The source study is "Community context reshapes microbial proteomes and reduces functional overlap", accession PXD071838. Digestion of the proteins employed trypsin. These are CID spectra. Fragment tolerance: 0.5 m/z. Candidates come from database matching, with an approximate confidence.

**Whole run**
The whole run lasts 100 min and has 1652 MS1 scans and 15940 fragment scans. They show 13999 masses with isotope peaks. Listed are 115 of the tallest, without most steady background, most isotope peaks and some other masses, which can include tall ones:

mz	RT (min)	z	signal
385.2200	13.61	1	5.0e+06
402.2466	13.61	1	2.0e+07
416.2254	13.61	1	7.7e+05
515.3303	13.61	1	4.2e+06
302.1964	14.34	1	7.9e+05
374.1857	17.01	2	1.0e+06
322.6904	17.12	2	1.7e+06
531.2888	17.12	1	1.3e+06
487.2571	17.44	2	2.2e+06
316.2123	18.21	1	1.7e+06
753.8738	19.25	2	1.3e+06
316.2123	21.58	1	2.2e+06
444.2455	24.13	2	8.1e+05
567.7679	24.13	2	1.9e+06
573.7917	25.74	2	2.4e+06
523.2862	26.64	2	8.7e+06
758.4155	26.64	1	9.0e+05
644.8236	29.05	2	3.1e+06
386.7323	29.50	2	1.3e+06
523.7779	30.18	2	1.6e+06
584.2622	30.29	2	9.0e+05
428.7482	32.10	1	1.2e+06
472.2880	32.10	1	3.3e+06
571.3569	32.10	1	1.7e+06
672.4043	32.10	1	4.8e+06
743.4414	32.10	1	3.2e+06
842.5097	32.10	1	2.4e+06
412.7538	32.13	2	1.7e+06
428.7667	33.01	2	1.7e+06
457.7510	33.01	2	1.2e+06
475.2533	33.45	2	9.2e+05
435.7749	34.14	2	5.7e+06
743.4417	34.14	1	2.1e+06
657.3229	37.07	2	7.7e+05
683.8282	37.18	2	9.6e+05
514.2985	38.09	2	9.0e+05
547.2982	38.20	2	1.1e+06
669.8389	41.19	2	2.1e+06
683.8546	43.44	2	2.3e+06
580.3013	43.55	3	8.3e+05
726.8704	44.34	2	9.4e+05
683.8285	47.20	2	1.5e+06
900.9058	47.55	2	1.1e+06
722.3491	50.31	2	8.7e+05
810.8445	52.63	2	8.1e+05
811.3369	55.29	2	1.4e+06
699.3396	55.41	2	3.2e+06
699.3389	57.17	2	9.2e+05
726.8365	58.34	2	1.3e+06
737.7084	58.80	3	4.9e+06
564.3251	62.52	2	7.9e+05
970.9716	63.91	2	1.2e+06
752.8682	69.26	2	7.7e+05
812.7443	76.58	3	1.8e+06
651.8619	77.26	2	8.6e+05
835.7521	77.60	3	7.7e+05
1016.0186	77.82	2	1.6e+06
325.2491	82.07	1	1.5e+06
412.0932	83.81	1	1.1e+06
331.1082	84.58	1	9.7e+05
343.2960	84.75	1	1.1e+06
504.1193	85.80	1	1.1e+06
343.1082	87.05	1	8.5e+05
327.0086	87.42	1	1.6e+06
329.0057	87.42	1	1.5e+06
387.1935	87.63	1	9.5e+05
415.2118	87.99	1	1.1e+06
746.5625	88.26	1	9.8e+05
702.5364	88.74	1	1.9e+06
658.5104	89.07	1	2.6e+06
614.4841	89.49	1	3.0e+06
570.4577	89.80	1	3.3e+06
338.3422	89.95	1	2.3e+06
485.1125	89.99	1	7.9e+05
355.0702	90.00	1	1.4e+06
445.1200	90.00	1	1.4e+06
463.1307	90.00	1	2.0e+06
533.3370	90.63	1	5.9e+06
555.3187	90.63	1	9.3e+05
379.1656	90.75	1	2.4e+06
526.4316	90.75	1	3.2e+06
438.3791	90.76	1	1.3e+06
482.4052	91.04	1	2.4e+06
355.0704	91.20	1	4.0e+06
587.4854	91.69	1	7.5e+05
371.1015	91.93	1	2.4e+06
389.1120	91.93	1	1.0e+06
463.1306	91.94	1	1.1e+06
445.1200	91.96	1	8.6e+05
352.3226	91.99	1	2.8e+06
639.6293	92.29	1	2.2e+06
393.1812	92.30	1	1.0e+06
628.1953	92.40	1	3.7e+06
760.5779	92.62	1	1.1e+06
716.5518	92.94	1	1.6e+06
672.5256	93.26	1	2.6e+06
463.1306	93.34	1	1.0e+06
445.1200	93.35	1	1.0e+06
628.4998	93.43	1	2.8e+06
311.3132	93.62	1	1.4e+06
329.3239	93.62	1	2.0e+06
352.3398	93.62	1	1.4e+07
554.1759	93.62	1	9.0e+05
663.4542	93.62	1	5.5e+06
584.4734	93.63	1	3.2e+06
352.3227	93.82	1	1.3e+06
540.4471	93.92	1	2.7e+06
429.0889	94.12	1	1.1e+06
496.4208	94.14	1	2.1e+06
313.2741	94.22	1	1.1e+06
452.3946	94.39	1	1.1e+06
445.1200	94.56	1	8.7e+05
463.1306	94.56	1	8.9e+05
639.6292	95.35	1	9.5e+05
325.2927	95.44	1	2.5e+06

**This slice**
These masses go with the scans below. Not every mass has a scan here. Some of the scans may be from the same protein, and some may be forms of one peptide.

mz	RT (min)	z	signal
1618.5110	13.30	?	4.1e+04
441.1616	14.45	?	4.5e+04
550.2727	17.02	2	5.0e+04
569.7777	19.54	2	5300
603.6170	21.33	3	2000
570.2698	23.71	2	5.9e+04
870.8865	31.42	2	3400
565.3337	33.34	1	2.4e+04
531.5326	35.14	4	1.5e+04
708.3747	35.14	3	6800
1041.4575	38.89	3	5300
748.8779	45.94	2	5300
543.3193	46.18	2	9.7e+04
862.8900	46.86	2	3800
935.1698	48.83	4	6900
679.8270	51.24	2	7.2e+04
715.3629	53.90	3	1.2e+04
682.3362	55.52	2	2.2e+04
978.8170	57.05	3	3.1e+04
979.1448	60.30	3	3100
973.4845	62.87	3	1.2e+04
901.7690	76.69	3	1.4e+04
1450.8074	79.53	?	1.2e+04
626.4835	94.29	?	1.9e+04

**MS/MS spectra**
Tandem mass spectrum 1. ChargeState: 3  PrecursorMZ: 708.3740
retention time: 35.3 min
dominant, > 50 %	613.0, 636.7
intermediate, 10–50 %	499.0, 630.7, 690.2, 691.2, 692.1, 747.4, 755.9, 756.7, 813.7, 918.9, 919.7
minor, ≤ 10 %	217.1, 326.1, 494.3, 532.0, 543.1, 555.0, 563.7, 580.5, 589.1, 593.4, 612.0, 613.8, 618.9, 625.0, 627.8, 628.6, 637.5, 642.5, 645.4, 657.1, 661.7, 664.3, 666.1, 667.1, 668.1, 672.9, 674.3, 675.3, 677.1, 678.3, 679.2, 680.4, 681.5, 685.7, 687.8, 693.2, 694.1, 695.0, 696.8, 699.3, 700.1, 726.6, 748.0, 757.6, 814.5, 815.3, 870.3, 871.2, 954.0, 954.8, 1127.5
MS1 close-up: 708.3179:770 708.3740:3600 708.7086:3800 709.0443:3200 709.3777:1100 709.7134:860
Peak annotations:
636.7 → y17^3+
613.0 → b11^2+ or y16^3+
918.9 → y16^2+
691.2 → b13^2+
499.0 → y9^2+
813.7 → y14^2+
755.9 → y13^2+
747.4 → y13-NH3^2+ or y13-H2O^2+
627.8 → y11^2+
580.5 → y15^3+
1127.5 → b10
954.0 → y17^2+
217.1 → b2
642.5 → y5
Best candidate: TDAPLDQKEEPGVTIRPTR (0.99)

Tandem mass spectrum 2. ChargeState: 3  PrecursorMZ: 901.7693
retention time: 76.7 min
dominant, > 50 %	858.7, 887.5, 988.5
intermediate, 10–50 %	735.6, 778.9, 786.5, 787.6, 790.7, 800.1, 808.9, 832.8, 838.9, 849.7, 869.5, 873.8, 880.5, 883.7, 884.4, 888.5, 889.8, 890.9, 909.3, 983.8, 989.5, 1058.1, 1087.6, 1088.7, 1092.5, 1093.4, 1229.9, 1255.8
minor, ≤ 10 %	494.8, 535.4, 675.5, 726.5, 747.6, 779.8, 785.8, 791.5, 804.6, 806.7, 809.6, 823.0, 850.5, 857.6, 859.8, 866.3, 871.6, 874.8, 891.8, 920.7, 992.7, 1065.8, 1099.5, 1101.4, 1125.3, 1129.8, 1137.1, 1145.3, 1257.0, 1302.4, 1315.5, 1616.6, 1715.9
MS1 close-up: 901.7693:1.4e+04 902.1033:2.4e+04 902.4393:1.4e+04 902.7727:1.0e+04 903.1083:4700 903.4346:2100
Peak annotations:
887.5 → y8
988.5 → y9
858.7 → b15^2+
808.9 → b14^2+
888.5 → y8 iso1
1087.6 → y10
989.5 → y9 iso1
735.6 → b13^2+
909.3 → b16^2+
1229.9 → b22^2+
889.8 → y16^2+
800.1 → b14-H2O^2+
832.8 → y15^2+
869.5 → y8-H2O
790.7 → y7
849.7 → b15-H2O^2+
1088.7 → y10 iso1
494.8 → y9^2+
1101.4 → b20^2+ or y19^2+
726.5 → b13-H2O^2+
791.5 → y7 iso1
675.5 → y6
1715.9 → b15
1065.8 → b19^2+
Best candidate: ATTEVFFEDATKEFVTPDTAAWAR (0.90)

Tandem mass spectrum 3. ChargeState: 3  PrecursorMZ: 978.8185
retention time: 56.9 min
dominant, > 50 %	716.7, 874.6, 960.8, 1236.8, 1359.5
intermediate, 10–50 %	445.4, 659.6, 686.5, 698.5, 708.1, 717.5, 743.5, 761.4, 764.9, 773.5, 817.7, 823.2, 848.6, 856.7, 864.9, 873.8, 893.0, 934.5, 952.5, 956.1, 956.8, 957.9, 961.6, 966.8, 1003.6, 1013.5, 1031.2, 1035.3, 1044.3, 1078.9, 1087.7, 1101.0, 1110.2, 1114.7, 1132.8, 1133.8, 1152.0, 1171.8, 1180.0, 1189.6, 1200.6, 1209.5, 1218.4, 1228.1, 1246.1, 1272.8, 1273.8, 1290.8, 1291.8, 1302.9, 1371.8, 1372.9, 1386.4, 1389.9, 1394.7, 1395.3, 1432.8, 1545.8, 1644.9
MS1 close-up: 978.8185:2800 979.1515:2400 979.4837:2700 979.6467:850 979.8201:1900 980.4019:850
Peak annotations:
716.7 → y7 or b14^2+
1359.5 → b27^2+
1236.8 → b25-H2O^2+
874.6 → y9
1003.6 → y10
1110.2 → b22^2+
773.5 → b15^2+
1644.9 → b16
1389.9 → y14
1545.8 → b15
761.4 → b7
1290.8 → y13
1394.7 → b28^2+
1031.2 → b20^2+
856.7 → y9-H2O
1272.8 → y13-H2O
1132.8 → y11
1218.4 → y24^2+
445.4 → y4
1371.8 → y14-H2O
1302.9 → b26^2+
817.7 → y8
1087.7 → y22^2+
708.1 → b14-H2O^2+
1114.7 → y11-H2O
698.5 → y7-H2O
1044.3 → y21^2+
659.6 → y6
873.8 → b17^2+
823.2 → b16^2+
848.6 → b8
966.8 → b19^2+
686.5 → y14-H2O^2+
1372.9 → y14-H2O iso1
1291.8 → y13 iso1
952.5 → y19^2+
1273.8 → y13-H2O iso1
Best candidate: AIDSLNM(ox)SPSTNNAIVTGEEGTGTINLAK (0.99)

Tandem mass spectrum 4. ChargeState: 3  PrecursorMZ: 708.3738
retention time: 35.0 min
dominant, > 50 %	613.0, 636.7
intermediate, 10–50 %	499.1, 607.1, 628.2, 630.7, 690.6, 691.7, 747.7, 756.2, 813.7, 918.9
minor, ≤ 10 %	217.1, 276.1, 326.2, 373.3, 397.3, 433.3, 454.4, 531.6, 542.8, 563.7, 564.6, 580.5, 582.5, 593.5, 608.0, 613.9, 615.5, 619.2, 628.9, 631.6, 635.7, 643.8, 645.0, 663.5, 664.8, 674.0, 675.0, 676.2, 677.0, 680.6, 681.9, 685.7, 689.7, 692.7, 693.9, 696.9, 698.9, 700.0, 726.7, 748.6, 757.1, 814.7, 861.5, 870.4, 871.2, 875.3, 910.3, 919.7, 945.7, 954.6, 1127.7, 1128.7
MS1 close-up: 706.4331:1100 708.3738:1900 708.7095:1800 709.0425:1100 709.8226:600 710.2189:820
Same precursor as scan 1 and at about the same time. The peaks in common include that scan's y9^2+, y11^2+, y13^2+, y14^2+, y16^2+ and y17^3+.
Peak annotations:
636.7 → y17^3+
613.0 → b11^2+ or y16^3+
756.2 → y13^2+
499.1 → y9^2+
918.9 → y16^2+
691.7 → y12^2+
813.7 → y14^2+
690.6 → b13^2+
628.2 → y11^2+
630.7 → y17-H2O^3+ or y17-NH3^3+
607.1 → y16-H2O^3+ or y16-NH3^3+
373.3 → y3
276.1 → y2
Best candidate: TDAPLDQKEEPGVTIRPTR (0.99)

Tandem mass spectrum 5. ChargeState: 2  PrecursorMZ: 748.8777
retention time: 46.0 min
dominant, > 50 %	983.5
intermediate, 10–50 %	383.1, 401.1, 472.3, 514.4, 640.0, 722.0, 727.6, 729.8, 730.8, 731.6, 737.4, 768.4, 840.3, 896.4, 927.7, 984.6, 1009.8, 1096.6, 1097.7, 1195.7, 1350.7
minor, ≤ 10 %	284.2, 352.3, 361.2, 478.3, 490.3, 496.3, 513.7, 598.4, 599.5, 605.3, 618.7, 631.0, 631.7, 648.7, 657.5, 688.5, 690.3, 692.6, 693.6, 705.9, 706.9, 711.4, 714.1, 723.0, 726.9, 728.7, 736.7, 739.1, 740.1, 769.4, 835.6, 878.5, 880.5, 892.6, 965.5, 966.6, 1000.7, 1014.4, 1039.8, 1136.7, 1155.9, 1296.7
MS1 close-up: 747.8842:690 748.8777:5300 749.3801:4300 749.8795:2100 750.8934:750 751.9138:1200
Peak annotations:
983.5 → y8
1096.6 → y9
984.6 → y8 iso1
640.0 → y11-H2O^2+
768.4 → y6
896.4 → y7
1097.7 → y9 iso1
514.4 → b5
1350.7 → b12
472.3 → y4-H2O
1195.7 → y10
605.3 → y5
1296.7 → y11
740.1 → parent-H2O^2+
1136.7 → b10
490.3 → y4
769.4 → y6 iso1
711.4 → b7-H2O
892.6 → b8
496.3 → b5-H2O
598.4 → y10^2+
361.2 → y3
692.6 → y12^2+
965.5 → y8-H2O
284.2 → b3-H2O
878.5 → y7-H2O
Best candidate: ISTVISQYDEDVK (0.99)

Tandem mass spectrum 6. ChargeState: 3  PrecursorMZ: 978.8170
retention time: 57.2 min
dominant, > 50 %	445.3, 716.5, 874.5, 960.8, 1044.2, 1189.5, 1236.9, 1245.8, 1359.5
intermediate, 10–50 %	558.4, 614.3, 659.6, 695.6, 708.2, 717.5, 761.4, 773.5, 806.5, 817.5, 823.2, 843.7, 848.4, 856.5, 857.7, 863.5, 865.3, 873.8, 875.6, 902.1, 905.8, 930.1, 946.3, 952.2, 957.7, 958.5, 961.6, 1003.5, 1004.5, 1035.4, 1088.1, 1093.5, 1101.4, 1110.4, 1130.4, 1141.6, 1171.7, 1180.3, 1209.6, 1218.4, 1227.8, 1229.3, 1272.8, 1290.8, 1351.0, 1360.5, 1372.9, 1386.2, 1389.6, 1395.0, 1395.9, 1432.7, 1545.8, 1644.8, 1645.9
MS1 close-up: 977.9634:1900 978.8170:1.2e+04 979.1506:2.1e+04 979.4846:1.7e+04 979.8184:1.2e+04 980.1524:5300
Same precursor as scan 3 and at about the same time. Recurring here: scan 3's y8, y9, y10, y13, y14, y19^2+, y21^2+ and y24^2+.
Peak annotations:
716.5 → y7
1359.5 → b27^2+
1044.2 → y21^2+
874.5 → y9
445.3 → y4
1189.5 → b24^2+ or y12
1245.8 → b25^2+
873.8 → b17^2+
1003.5 → y10
1395.0 → b28^2+
1218.4 → y24^2+
957.7 → b19-H2O^2+
1290.8 → y13
1644.8 → b16
1110.4 → b22^2+
817.5 → y8
1545.8 → b15
659.6 → y6
761.4 → b7
952.2 → y19^2+
717.5 → y7 iso1
875.6 → y9 iso1
856.5 → y9-H2O
773.5 → b15^2+
848.4 → b8
1389.6 → y14
1432.7 → b14
1004.5 → y10 iso1
823.2 → b16^2+
614.3 → b6
695.6 → y14^2+
1645.9 → b16 iso1
558.4 → y5
Best candidate: AIDSLNM(ox)SPSTNNAIVTGEEGTGTINLAK (0.99)

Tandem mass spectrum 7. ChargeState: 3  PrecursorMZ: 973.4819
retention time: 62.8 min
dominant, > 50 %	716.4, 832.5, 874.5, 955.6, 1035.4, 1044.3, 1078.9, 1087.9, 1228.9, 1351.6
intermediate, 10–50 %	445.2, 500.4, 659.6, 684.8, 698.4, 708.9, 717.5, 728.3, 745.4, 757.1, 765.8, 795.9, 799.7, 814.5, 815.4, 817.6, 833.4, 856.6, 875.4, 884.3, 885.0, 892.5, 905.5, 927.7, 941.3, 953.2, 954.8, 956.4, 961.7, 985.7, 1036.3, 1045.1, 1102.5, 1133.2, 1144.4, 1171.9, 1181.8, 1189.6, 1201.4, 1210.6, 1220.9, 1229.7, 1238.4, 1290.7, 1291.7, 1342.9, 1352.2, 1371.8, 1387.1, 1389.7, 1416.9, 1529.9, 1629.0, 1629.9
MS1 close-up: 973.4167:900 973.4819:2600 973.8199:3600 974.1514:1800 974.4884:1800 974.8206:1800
Against scan 6, the neutral mass is about 16.01 Da lighter. Shared peaks include that scan's y4, y7, y8, y9, y13, y14 and y21^2+. Moved by the same mass, divided by the ion's charge: scan 6's b7 to 745.4, b8 to 832.5, b15 to 1529.9, b27^2+ to 1351.6, b28^2+ to 1387.1.
Peak annotations:
1044.3 → y21^2+
1351.6 → b27^2+
832.5 → b8
1087.9 → y22^2+
874.5 → y9
716.4 → y7
1387.1 → b28^2+
445.2 → y4
815.4 → b8-NH3 or b16^2+
1290.7 → y13
1389.7 → y14
1529.9 → b15
817.6 → y8
1210.6 → y24^2+
1189.6 → y12
717.5 → y7 iso1
856.6 → b17-H2O^2+ or y9-H2O
728.3 → b7-NH3
1291.7 → y13 iso1
745.4 → b7
708.9 → b14^2+
833.4 → b8 iso1
885.0 → b18-H2O^2+
892.5 → y18-H2O^2+
500.4 → b5
Best candidate: AIDSLNMSPSTNNAIVTGEEGTGTINLAK (0.90)

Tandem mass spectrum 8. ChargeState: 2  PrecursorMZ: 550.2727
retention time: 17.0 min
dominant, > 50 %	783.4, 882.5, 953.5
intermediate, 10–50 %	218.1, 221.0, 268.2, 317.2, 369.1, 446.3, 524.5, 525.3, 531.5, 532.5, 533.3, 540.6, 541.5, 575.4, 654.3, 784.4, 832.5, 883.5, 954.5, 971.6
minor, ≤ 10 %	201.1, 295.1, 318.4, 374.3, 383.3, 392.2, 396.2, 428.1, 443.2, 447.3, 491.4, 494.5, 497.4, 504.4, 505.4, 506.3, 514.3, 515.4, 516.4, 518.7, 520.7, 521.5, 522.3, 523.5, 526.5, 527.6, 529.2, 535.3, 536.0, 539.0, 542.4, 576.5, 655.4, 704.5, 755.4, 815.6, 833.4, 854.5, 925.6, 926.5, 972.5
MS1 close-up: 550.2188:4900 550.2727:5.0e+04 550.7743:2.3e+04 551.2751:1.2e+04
Peak annotations:
953.5 → b8
783.4 → b6
882.5 → b7
954.5 → b8 iso1
541.5 → parent-H2O^2+
883.5 → b7 iso1
784.4 → b6 iso1
654.3 → b5
317.2 → y3
446.3 → y4
218.1 → y2
525.3 → b4
971.6 → y8-NH3
575.4 → y5
268.2 → b2
832.5 → y7
655.4 → b5 iso1
972.5 → y8-NH3 iso1
576.5 → y5 iso1
704.5 → y6
201.1 → y2-NH3
447.3 → y4 iso1
396.2 → b3
755.4 → a6
833.4 → y7 iso1
Best candidate: (pyro)-QRQEEEVAK (0.99)

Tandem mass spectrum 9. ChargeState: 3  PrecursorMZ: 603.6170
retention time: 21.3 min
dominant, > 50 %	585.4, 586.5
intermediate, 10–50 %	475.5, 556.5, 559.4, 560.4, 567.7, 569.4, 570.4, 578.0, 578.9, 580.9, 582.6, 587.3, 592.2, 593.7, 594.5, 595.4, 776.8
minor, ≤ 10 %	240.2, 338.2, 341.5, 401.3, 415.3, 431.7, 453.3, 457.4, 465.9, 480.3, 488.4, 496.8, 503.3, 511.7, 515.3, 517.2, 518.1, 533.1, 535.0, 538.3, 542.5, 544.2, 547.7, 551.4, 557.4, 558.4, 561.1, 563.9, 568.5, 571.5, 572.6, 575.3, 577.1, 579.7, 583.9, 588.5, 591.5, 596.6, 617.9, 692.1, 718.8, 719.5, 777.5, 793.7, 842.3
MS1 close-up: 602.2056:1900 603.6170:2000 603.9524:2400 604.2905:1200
Peak annotations:
776.8 → y14^2+
475.5 → y8^2+
582.6 → y10^2+ or b11^2+
517.2 → y4
718.8 → y13^2+
575.3 → b5
617.9 → y11^2+
240.2 → b2-H2O
Best candidate: EKDSDAVDSSEEIKEK (0.90)

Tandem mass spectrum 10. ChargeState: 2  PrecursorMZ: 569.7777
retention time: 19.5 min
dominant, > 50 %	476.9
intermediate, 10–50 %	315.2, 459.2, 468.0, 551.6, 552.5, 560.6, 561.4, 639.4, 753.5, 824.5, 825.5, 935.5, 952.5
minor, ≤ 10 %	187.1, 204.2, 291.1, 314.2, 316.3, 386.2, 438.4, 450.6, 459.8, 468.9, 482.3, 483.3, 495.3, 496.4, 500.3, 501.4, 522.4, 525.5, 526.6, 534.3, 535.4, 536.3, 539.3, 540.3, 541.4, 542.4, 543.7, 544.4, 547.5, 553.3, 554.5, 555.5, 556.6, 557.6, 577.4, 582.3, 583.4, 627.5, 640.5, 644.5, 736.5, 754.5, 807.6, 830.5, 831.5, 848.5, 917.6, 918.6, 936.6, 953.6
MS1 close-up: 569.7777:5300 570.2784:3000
Peak annotations:
476.9 → y10^2+
468.0 → y10-H2O^2+
824.5 → y9
560.6 → parent-H2O^2+
753.5 → y8
952.5 → y10
639.4 → y7
315.2 → b3
935.5 → b10
825.5 → y9 iso1
495.3 → y5
386.2 → b4
582.3 → y6
953.6 → y10 iso1
500.3 → b5
754.5 → y8 iso1
640.5 → y7 iso1
848.5 → b9
831.5 → b9-NH3
438.4 → y4
830.5 → b9-H2O
204.2 → y2
936.6 → b10 iso1
540.3 → b6-NH3
483.3 → b5-NH3
501.4 → b5 iso1
496.4 → y5 iso1
482.3 → b5-H2O
539.3 → b6-H2O
583.4 → y6 iso1
Best candidate: SVQANGSGFSGK (0.99)

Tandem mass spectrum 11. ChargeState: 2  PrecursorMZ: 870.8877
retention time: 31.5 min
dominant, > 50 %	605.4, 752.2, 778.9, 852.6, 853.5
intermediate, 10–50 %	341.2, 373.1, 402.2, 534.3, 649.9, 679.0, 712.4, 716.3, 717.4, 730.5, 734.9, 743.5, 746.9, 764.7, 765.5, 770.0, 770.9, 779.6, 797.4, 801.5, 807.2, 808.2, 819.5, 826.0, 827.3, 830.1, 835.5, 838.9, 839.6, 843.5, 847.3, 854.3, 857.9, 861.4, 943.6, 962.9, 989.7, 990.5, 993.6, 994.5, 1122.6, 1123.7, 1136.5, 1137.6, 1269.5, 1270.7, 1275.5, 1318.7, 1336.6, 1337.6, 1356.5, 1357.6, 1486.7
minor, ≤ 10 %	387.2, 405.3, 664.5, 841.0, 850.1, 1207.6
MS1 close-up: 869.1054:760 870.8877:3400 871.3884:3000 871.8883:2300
Peak annotations:
778.9 → y13^2+
605.4 → y5
752.2 → y6
1356.5 → y11
1336.6 → b12
679.0 → y11^2+
1122.6 → y9
1357.6 → y11 iso1
1123.7 → y9 iso1
989.7 → b9
993.6 → y8
1337.6 → b12 iso1
1269.5 → y10
835.5 → y14^2+
1136.5 → b10
994.5 → y8 iso1
534.3 → y4
743.5 → y12^2+
1318.7 → b12-H2O
730.5 → b7-H2O
1207.6 → b11
405.3 → y3
387.2 → y3-H2O
Best candidate: AIAESM(ox)EQIM(ox)AEEEK (0.99)

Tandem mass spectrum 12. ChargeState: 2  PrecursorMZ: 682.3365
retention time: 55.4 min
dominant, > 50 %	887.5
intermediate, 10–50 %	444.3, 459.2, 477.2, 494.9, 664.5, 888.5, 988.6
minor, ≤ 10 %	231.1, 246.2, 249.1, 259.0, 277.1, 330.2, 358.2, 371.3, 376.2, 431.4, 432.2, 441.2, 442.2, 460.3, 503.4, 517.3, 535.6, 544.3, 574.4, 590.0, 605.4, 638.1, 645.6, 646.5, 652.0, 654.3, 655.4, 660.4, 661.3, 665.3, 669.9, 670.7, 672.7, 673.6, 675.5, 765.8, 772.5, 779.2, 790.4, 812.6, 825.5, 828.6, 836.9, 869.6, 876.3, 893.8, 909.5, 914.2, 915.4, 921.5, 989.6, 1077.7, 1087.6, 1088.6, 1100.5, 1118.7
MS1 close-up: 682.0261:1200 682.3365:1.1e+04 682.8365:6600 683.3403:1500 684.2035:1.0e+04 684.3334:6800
Compared with scan 2, the neutral mass is about 1339.63 Da lighter. Recurring here: that scan's y8, y9, y9^2+ and y10. Moved by the same mass: scan 2's b15 to 376.2 (b3 here).
Peak annotations:
887.5 → y8
988.6 → y9
459.2 → b4-H2O
888.5 → y8 iso1
444.3 → y8^2+
494.9 → y9^2+
477.2 → b4
1087.6 → y10
358.2 → b3-H2O
989.6 → y9 iso1
503.4 → y4
673.6 → parent-H2O^2+
376.2 → b3
277.1 → b2
432.2 → y3
1088.6 → y10 iso1
869.6 → y8-H2O
246.2 → y2
Best candidate: EFVTPDTAAWAR (0.99)

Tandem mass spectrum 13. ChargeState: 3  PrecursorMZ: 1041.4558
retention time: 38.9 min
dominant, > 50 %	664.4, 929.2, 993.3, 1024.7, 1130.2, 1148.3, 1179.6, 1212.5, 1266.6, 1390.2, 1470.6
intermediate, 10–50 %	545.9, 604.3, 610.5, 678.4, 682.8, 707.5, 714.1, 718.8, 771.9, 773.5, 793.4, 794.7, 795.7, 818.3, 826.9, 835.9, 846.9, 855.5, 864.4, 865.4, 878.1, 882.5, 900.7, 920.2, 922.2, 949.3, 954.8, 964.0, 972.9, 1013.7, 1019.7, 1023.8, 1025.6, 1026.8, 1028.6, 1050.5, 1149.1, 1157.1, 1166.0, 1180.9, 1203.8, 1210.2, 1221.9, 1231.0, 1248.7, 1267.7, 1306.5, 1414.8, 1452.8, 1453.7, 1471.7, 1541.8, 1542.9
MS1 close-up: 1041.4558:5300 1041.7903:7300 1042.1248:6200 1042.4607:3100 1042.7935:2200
Peak annotations:
1266.6 → y12
1470.6 → y14
993.3 → y9
1130.2 → b21^2+
1024.7 → b9
1148.3 → y22^2+
1179.6 → y11
1212.5 → y23^2+
929.2 → b17^2+
664.4 → y6
707.5 → y13^2+
855.5 → b16^2+
864.4 → y8
793.4 → y7
826.9 → b15^2+
1471.7 → y14 iso1
1166.0 → b22^2+
920.2 → b17-H2O^2+
1452.8 → b13
1050.5 → y10
972.9 → b18^2+
1267.7 → y12 iso1
1025.6 → b9 iso1
1541.8 → y15
835.9 → y16^2+
Best candidate: ESEPEQKPVDNAQEAGFSEGEAETESEAK (0.99)

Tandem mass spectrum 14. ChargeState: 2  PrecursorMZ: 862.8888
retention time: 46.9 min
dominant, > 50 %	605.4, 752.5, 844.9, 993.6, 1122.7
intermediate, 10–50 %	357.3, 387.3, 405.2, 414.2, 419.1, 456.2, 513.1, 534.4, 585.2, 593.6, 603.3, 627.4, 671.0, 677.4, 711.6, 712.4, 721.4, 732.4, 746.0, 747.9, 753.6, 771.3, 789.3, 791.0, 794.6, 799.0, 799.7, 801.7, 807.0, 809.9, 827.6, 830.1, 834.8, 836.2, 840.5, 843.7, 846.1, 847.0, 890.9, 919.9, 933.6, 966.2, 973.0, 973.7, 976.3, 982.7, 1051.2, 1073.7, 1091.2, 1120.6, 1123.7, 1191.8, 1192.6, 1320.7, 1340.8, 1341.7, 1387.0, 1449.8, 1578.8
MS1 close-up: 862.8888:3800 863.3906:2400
Compared with scan 11, the neutral mass is about 16.00 Da lighter. Recurring here: that scan's y3, y4, y5, y6, y8 and y9. Shifted by that mass, divided by the ion's charge: scan 11's b9 to 973.7, b10 to 1120.6, b12 to 1320.7, y11 to 1340.8, y11^2+ to 671.0.
Peak annotations:
605.4 → y5
1122.7 → y9
752.5 → y6
993.6 → y8
771.3 → y13^2+
1320.7 → b12
1123.7 → y9 iso1
534.4 → y4
973.7 → b9
387.3 → y3-H2O
1578.8 → b14
1120.6 → b10
1340.8 → y11
827.6 → y14^2+
1449.8 → b13
603.3 → b6
753.6 → y6 iso1
1341.7 → y11 iso1
405.2 → y3
357.3 → a4
732.4 → b7
671.0 → y11^2+
627.4 → y10^2+
Best candidate: AIAESMEQIM(ox)AEEEK (0.99)

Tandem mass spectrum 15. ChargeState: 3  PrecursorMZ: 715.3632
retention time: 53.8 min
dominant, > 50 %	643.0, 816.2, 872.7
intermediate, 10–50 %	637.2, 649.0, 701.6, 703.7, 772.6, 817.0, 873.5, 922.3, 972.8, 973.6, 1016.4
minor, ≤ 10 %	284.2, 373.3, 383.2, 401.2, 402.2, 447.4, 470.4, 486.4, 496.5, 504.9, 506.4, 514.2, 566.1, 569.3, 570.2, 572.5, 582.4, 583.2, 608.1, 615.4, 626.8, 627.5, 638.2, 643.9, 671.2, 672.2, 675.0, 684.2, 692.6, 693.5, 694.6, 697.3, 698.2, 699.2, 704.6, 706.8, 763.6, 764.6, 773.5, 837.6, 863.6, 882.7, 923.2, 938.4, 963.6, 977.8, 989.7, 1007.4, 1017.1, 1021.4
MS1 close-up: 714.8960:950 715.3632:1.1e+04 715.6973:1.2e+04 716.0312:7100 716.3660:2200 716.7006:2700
Against scan 5, this peptide measures about 647.33 Da heavier. Shared peaks include that scan's b5. Moved by the same mass, divided by the ion's charge: that scan's y10^2+ to 922.3 (y15^2+ here), y12^2+ to 1016.4 (y17^2+ here).
Peak annotations:
872.7 → y14^2+
816.2 → y13^2+
972.8 → y16^2+
922.3 → y15^2+
1016.4 → y17^2+
772.6 → y12^2+
649.0 → y16^3+
383.2 → b4-H2O
401.2 → b4
284.2 → b3-H2O
514.2 → b5
Best candidate: ISTVISQYDEDVKYDLQK (0.99)

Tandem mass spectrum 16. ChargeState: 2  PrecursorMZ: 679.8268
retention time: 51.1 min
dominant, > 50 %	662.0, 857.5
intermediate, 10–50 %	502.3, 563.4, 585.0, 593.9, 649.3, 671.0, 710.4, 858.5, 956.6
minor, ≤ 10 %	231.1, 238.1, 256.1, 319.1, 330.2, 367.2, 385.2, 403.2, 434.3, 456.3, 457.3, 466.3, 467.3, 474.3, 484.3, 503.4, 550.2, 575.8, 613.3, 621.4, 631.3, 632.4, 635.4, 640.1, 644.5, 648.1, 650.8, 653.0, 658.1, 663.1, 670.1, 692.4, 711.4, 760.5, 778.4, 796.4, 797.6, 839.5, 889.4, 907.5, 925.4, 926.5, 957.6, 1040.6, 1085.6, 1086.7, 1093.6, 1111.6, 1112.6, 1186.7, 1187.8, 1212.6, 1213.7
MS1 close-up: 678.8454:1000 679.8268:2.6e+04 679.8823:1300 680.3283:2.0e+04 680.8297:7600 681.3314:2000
Peak annotations:
857.5 → y7
585.0 → y10-H2O^2+
710.4 → y6
956.6 → y8
593.9 → y10^2+
649.3 → b6
563.4 → y5
858.5 → y7 iso1
502.3 → b5
671.0 → parent-H2O^2+
484.3 → b5-H2O
434.3 → y4
1186.7 → y10
1085.6 → y9
631.3 → b6-H2O
403.2 → b4
957.6 → y8 iso1
925.4 → b8
385.2 → b4-H2O
711.4 → y6 iso1
796.4 → b7
778.4 → b7-H2O
839.5 → y7-H2O
644.5 → y11^2+
474.3 → a5
1111.6 → b10
1212.6 → b11
1040.6 → b9
907.5 → b8-H2O
1086.7 → y9 iso1
1213.7 → b11 iso1
797.6 → b7 iso1
632.4 → b6-H2O iso1
926.5 → b8 iso1
1187.8 → y10 iso1
503.4 → b5 iso1
1112.6 → b10 iso1
Best candidate: ATTEVFFEDATK (0.99)

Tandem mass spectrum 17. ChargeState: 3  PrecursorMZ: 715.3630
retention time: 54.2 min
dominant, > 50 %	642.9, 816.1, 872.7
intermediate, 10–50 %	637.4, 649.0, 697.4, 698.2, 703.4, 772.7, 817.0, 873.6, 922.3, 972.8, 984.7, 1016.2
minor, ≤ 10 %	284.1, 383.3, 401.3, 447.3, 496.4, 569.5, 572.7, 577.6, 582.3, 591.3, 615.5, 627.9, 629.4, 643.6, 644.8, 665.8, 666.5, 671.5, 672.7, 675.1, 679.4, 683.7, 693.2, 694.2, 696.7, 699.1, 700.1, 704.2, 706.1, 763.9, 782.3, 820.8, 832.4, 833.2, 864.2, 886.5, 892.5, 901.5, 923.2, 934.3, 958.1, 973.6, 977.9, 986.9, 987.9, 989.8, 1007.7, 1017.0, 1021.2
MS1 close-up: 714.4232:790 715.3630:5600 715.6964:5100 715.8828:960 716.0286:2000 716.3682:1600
Same precursor as scan 15 and at about the same time. The peaks in common include that scan's b4, y12^2+, y13^2+, y14^2+, y15^2+, y16^2+, y16^3+ and y17^2+.
Peak annotations:
872.7 → y14^2+
816.1 → y13^2+
972.8 → y16^2+
922.3 → y15^2+
1016.2 → y17^2+
772.7 → y12^2+
649.0 → y16^3+
892.5 → b8
666.5 → y5
401.3 → b4
Best candidate: ISTVISQYDEDVKYDLQK (0.99)

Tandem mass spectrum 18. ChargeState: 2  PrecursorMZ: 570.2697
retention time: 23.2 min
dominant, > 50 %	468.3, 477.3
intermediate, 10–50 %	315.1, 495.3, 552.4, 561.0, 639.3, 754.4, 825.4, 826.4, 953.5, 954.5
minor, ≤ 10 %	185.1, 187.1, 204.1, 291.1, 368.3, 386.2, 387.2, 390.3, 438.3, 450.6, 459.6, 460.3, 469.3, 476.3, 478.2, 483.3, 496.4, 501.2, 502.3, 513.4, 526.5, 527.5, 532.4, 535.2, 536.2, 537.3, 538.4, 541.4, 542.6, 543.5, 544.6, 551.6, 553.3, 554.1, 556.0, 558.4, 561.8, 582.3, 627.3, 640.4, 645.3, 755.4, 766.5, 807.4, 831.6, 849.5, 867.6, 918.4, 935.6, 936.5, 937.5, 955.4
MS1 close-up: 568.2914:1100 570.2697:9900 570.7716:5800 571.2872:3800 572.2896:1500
Against scan 10, this peptide measures about 0.98 Da heavier. The peaks in common include that scan's b3, b4, y4, y5, y6 and y7.
Peak annotations:
477.3 → y10^2+ or y5-H2O
468.3 → y10-H2O^2+
825.4 → y9
561.0 → parent-H2O^2+
953.5 → y10
754.4 → y8
639.3 → y7
954.5 → y10 iso1
315.1 → b3
495.3 → y5
826.4 → y9 iso1
501.2 → b5
291.1 → y3
936.5 → b10
386.2 → b4
755.4 → y8 iso1
849.5 → b9
645.3 → b7
640.4 → y7 iso1
582.3 → y6
558.4 → b6
438.3 → y4
937.5 → b10 iso1
502.3 → b5 iso1
496.4 → y5 iso1
387.2 → b4 iso1
Best candidate: SVQAN(deam)GSGFSGK (0.99)

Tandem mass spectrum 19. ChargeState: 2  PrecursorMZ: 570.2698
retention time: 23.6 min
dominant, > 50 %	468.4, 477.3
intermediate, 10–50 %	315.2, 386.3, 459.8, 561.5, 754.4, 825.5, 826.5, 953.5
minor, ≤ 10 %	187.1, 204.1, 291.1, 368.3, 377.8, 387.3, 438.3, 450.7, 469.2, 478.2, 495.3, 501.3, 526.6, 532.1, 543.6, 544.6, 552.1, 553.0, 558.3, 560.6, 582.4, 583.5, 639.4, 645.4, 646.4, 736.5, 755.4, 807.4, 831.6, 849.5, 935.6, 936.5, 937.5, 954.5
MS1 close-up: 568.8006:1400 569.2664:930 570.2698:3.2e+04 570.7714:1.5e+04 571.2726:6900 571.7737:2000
Same precursor as scan 18 and at about the same time. Shared peaks include that scan's y3, y4, y5, y6, y7, y8, y9 and y10.
Peak annotations:
477.3 → y10^2+ or y5-H2O
468.4 → y10-H2O^2+
825.5 → y9
754.4 → y8
953.5 → y10
561.5 → parent-H2O^2+
386.3 → b4
315.2 → b3
826.5 → y9 iso1
755.4 → y8 iso1
582.4 → y6
954.5 → y10 iso1
495.3 → y5
639.4 → y7
291.1 → y3
558.3 → b6
849.5 → b9
368.3 → b4-H2O
807.4 → y9-H2O
645.4 → b7
377.8 → y8^2+
935.6 → y10-H2O
501.3 → b5
387.3 → b4 iso1
204.1 → y2
438.3 → y4
583.5 → y6 iso1
Best candidate: SVQAN(deam)GSGFSGK (0.99)

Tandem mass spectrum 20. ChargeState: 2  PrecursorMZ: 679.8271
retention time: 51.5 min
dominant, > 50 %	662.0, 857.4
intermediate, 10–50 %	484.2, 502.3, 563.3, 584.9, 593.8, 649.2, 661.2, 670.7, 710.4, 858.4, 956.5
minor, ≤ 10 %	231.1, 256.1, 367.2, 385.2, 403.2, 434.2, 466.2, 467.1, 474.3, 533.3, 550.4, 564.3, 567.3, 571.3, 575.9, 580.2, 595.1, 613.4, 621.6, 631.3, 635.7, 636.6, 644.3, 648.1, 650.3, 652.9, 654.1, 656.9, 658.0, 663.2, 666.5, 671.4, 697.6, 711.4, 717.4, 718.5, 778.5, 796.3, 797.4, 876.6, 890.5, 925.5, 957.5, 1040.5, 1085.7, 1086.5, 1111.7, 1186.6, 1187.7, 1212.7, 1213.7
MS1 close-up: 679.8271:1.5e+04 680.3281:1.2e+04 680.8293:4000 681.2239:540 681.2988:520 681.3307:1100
The same precursor as scan 16 and at about the same time. The peaks in common include that scan's y5, y6, y7, y8, y9, y10, y10^2+ and y11^2+.
Peak annotations:
857.4 → y7
584.9 → y10-H2O^2+
710.4 → y6
956.5 → y8
593.8 → y10^2+
670.7 → parent-H2O^2+
649.2 → b6
858.4 → y7 iso1
502.3 → b5
563.3 → y5
484.2 → b5-H2O
1186.6 → y10
957.5 → y8 iso1
631.3 → b6-H2O
434.2 → y4
711.4 → y6 iso1
1085.7 → y9
644.3 → y11^2+
403.2 → b4
1040.5 → b9
925.5 → b8
474.3 → a5
385.2 → b4-H2O
1212.7 → b11
796.3 → b7
1086.5 → y9 iso1
1187.7 → y10 iso1
564.3 → y5 iso1
1213.7 → b11 iso1
778.5 → b7-H2O
1111.7 → b10
650.3 → b6 iso1
797.4 → b7 iso1
256.1 → b3-H2O
Best candidate: ATTEVFFEDATK (0.99)

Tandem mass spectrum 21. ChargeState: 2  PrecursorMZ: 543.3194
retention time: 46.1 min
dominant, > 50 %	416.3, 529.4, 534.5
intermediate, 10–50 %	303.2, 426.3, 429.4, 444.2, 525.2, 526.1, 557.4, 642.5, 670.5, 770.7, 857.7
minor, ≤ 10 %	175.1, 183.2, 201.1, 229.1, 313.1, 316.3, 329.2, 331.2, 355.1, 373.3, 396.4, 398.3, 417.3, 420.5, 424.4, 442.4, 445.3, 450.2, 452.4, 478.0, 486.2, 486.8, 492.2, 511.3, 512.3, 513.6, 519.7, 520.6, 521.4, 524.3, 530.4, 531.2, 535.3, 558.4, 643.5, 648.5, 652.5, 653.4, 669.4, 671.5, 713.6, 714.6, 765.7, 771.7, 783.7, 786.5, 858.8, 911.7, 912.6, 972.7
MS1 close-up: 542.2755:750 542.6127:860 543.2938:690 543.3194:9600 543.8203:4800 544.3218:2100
Peak annotations:
534.5 → parent-H2O^2+
529.4 → y4
416.3 → y3
642.5 → y5
857.7 → y8
670.5 → b7
444.2 → b5
429.4 → y8^2+
303.2 → y2
770.7 → y7
426.3 → b5-H2O
557.4 → b6
652.5 → b7-H2O
420.5 → y8-H2O^2+
229.1 → b2
713.6 → y6
643.5 → y5 iso1
858.8 → y8 iso1
530.4 → y4 iso1
783.7 → b8
911.7 → b9
417.3 → y3 iso1
765.7 → b8-H2O
671.5 → b7 iso1
972.7 → y9
653.4 → b7-H2O iso1
398.3 → y3-H2O
316.3 → b3
558.4 → b6 iso1
175.1 → y1
714.6 → y6 iso1
373.3 → b4
771.7 → y7 iso1
912.6 → b9 iso1
445.3 → b5 iso1
Best candidate: LDSGALIIQR (0.99)

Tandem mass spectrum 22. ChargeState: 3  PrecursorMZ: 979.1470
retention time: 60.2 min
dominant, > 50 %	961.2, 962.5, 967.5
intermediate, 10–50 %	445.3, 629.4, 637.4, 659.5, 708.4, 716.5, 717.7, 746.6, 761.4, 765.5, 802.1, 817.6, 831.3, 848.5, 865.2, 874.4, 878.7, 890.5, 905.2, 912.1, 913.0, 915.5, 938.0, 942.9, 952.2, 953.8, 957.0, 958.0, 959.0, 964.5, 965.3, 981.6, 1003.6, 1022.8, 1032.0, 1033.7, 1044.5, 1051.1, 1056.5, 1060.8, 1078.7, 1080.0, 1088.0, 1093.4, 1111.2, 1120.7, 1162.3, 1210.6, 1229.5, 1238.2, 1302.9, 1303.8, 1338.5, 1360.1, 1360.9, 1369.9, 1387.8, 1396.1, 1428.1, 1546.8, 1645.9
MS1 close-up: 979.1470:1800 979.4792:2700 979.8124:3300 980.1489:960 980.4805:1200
Peak annotations:
1546.8 → b15
865.2 → b17-H2O^2+
716.5 → y7
1088.0 → y22^2+
1360.1 → b27^2+
1645.9 → b16
1003.6 → y10
1044.5 → y21^2+
817.6 → y8
445.3 → y4
848.5 → b8
761.4 → b7
708.4 → b14-H2O^2+
1051.1 → b21-H2O^2+
659.5 → y6
Best candidate: AIDSLNM(ox)SPSTNN(deam)AIVTGEEGTGTINLAK (0.45) / AIDSLNM(ox)SPSTN(deam)NAIVTGEEGTGTINLAK (0.35)
The site of the modification is ambiguous.

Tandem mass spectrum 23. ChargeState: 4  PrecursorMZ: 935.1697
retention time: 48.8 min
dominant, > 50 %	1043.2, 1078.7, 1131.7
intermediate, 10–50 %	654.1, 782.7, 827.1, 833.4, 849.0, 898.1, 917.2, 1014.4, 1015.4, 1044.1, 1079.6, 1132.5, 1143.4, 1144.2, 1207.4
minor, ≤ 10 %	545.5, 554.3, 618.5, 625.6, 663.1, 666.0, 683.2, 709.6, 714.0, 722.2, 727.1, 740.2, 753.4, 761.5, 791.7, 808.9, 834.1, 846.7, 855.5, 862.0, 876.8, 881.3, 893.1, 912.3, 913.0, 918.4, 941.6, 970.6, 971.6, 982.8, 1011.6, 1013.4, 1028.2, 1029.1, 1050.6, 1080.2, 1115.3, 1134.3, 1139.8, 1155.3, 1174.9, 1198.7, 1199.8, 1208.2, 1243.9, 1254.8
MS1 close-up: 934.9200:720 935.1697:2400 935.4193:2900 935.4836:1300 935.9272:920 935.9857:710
Peak annotations:
1043.2 → y19^2+
1131.7 → y31^3+
1078.7 → y20^2+ or b30^3+
1143.4 → y21^2+
1207.4 → y22^2+
1014.4 → y18^2+
827.1 → b15^2+
663.1 → b12^2+
791.7 → b14^2+
554.3 → b5-H2O
761.5 → y6
Best candidate: ESEPEQKPVDNAQEAGFSEGEAETESEAKELDTR at M+1 (0.85)

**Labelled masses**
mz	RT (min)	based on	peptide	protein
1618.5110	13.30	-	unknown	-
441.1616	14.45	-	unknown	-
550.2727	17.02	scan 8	(pyro)-QRQEEEVAK	Uncharacterized protein (A0A1M5ZNI9)
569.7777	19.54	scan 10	SVQANGSGFSGK	Uncharacterized protein (A0A1M5ZNI9)
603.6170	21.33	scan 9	EKDSDAVDSSEEIKEK	Uncharacterized protein (A0A1M5ZNI9)
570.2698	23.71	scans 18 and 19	SVQAN(deam)GSGFSGK	Uncharacterized protein (A0A1M5ZNI9)
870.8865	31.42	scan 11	AIAESM(ox)EQIM(ox)AEEEK	Uncharacterized protein (A0A1M5ZNI9)
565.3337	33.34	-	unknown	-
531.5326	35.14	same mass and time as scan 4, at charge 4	TDAPLDQKEEPGVTIRPTR	Uncharacterized protein (A0A1M5ZNI9)
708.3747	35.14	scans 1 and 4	TDAPLDQKEEPGVTIRPTR	Uncharacterized protein (A0A1M5ZNI9)
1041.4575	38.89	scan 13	ESEPEQKPVDNAQEAGFSEGEAETESEAK	Uncharacterized protein (A0A1M5ZNI9)
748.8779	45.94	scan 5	ISTVISQYDEDVK	Uncharacterized protein (A0A1M5ZNI9)
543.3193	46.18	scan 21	LDSGALIIQR	Uncharacterized protein (A0A1M5ZNI9)
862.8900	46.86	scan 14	AIAESMEQIM(ox)AEEEK	Uncharacterized protein (A0A1M5ZNI9)
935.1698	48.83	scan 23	ESEPEQKPVDNAQEAGFSEGEAETESEAKELDTR at M+1	Uncharacterized protein (A0A1M5ZNI9)
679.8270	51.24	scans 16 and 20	ATTEVFFEDATK	Uncharacterized protein (A0A1M5ZNI9)
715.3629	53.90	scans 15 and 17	ISTVISQYDEDVKYDLQK	Uncharacterized protein (A0A1M5ZNI9)
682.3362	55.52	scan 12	EFVTPDTAAWAR	Uncharacterized protein (A0A1M5ZNI9)
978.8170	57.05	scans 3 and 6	AIDSLNM(ox)SPSTNNAIVTGEEGTGTINLAK	Uncharacterized protein (A0A1M5ZNI9)
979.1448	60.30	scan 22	AIDSLNM(ox)SPSTNN(deam)AIVTGEEGTGTINLAK (site uncertain)	Uncharacterized protein (A0A1M5ZNI9)
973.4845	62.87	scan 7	AIDSLNMSPSTNNAIVTGEEGTGTINLAK	Uncharacterized protein (A0A1M5ZNI9)
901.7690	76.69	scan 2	ATTEVFFEDATKEFVTPDTAAWAR	Uncharacterized protein (A0A1M5ZNI9)
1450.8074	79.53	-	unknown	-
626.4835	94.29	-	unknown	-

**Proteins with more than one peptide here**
- Scans 1, 2, 3, 4, 5, 6, 7, 8, 9, 10, 11, 12, 13, 14, 15, 16, 17, 18, 19, 20, 21, 22 and 23: 14 peptides of Uncharacterized protein (SAMN02745229_02497, A0A1M5ZNI9, Butyrivibrio fibrisolvens). These scans cover residues 448-462, 468-510, 562-570, 576-593, 686-701, 939-972, 1000-1028, 1033-1044 and 1065-1074 of its 1225 residues.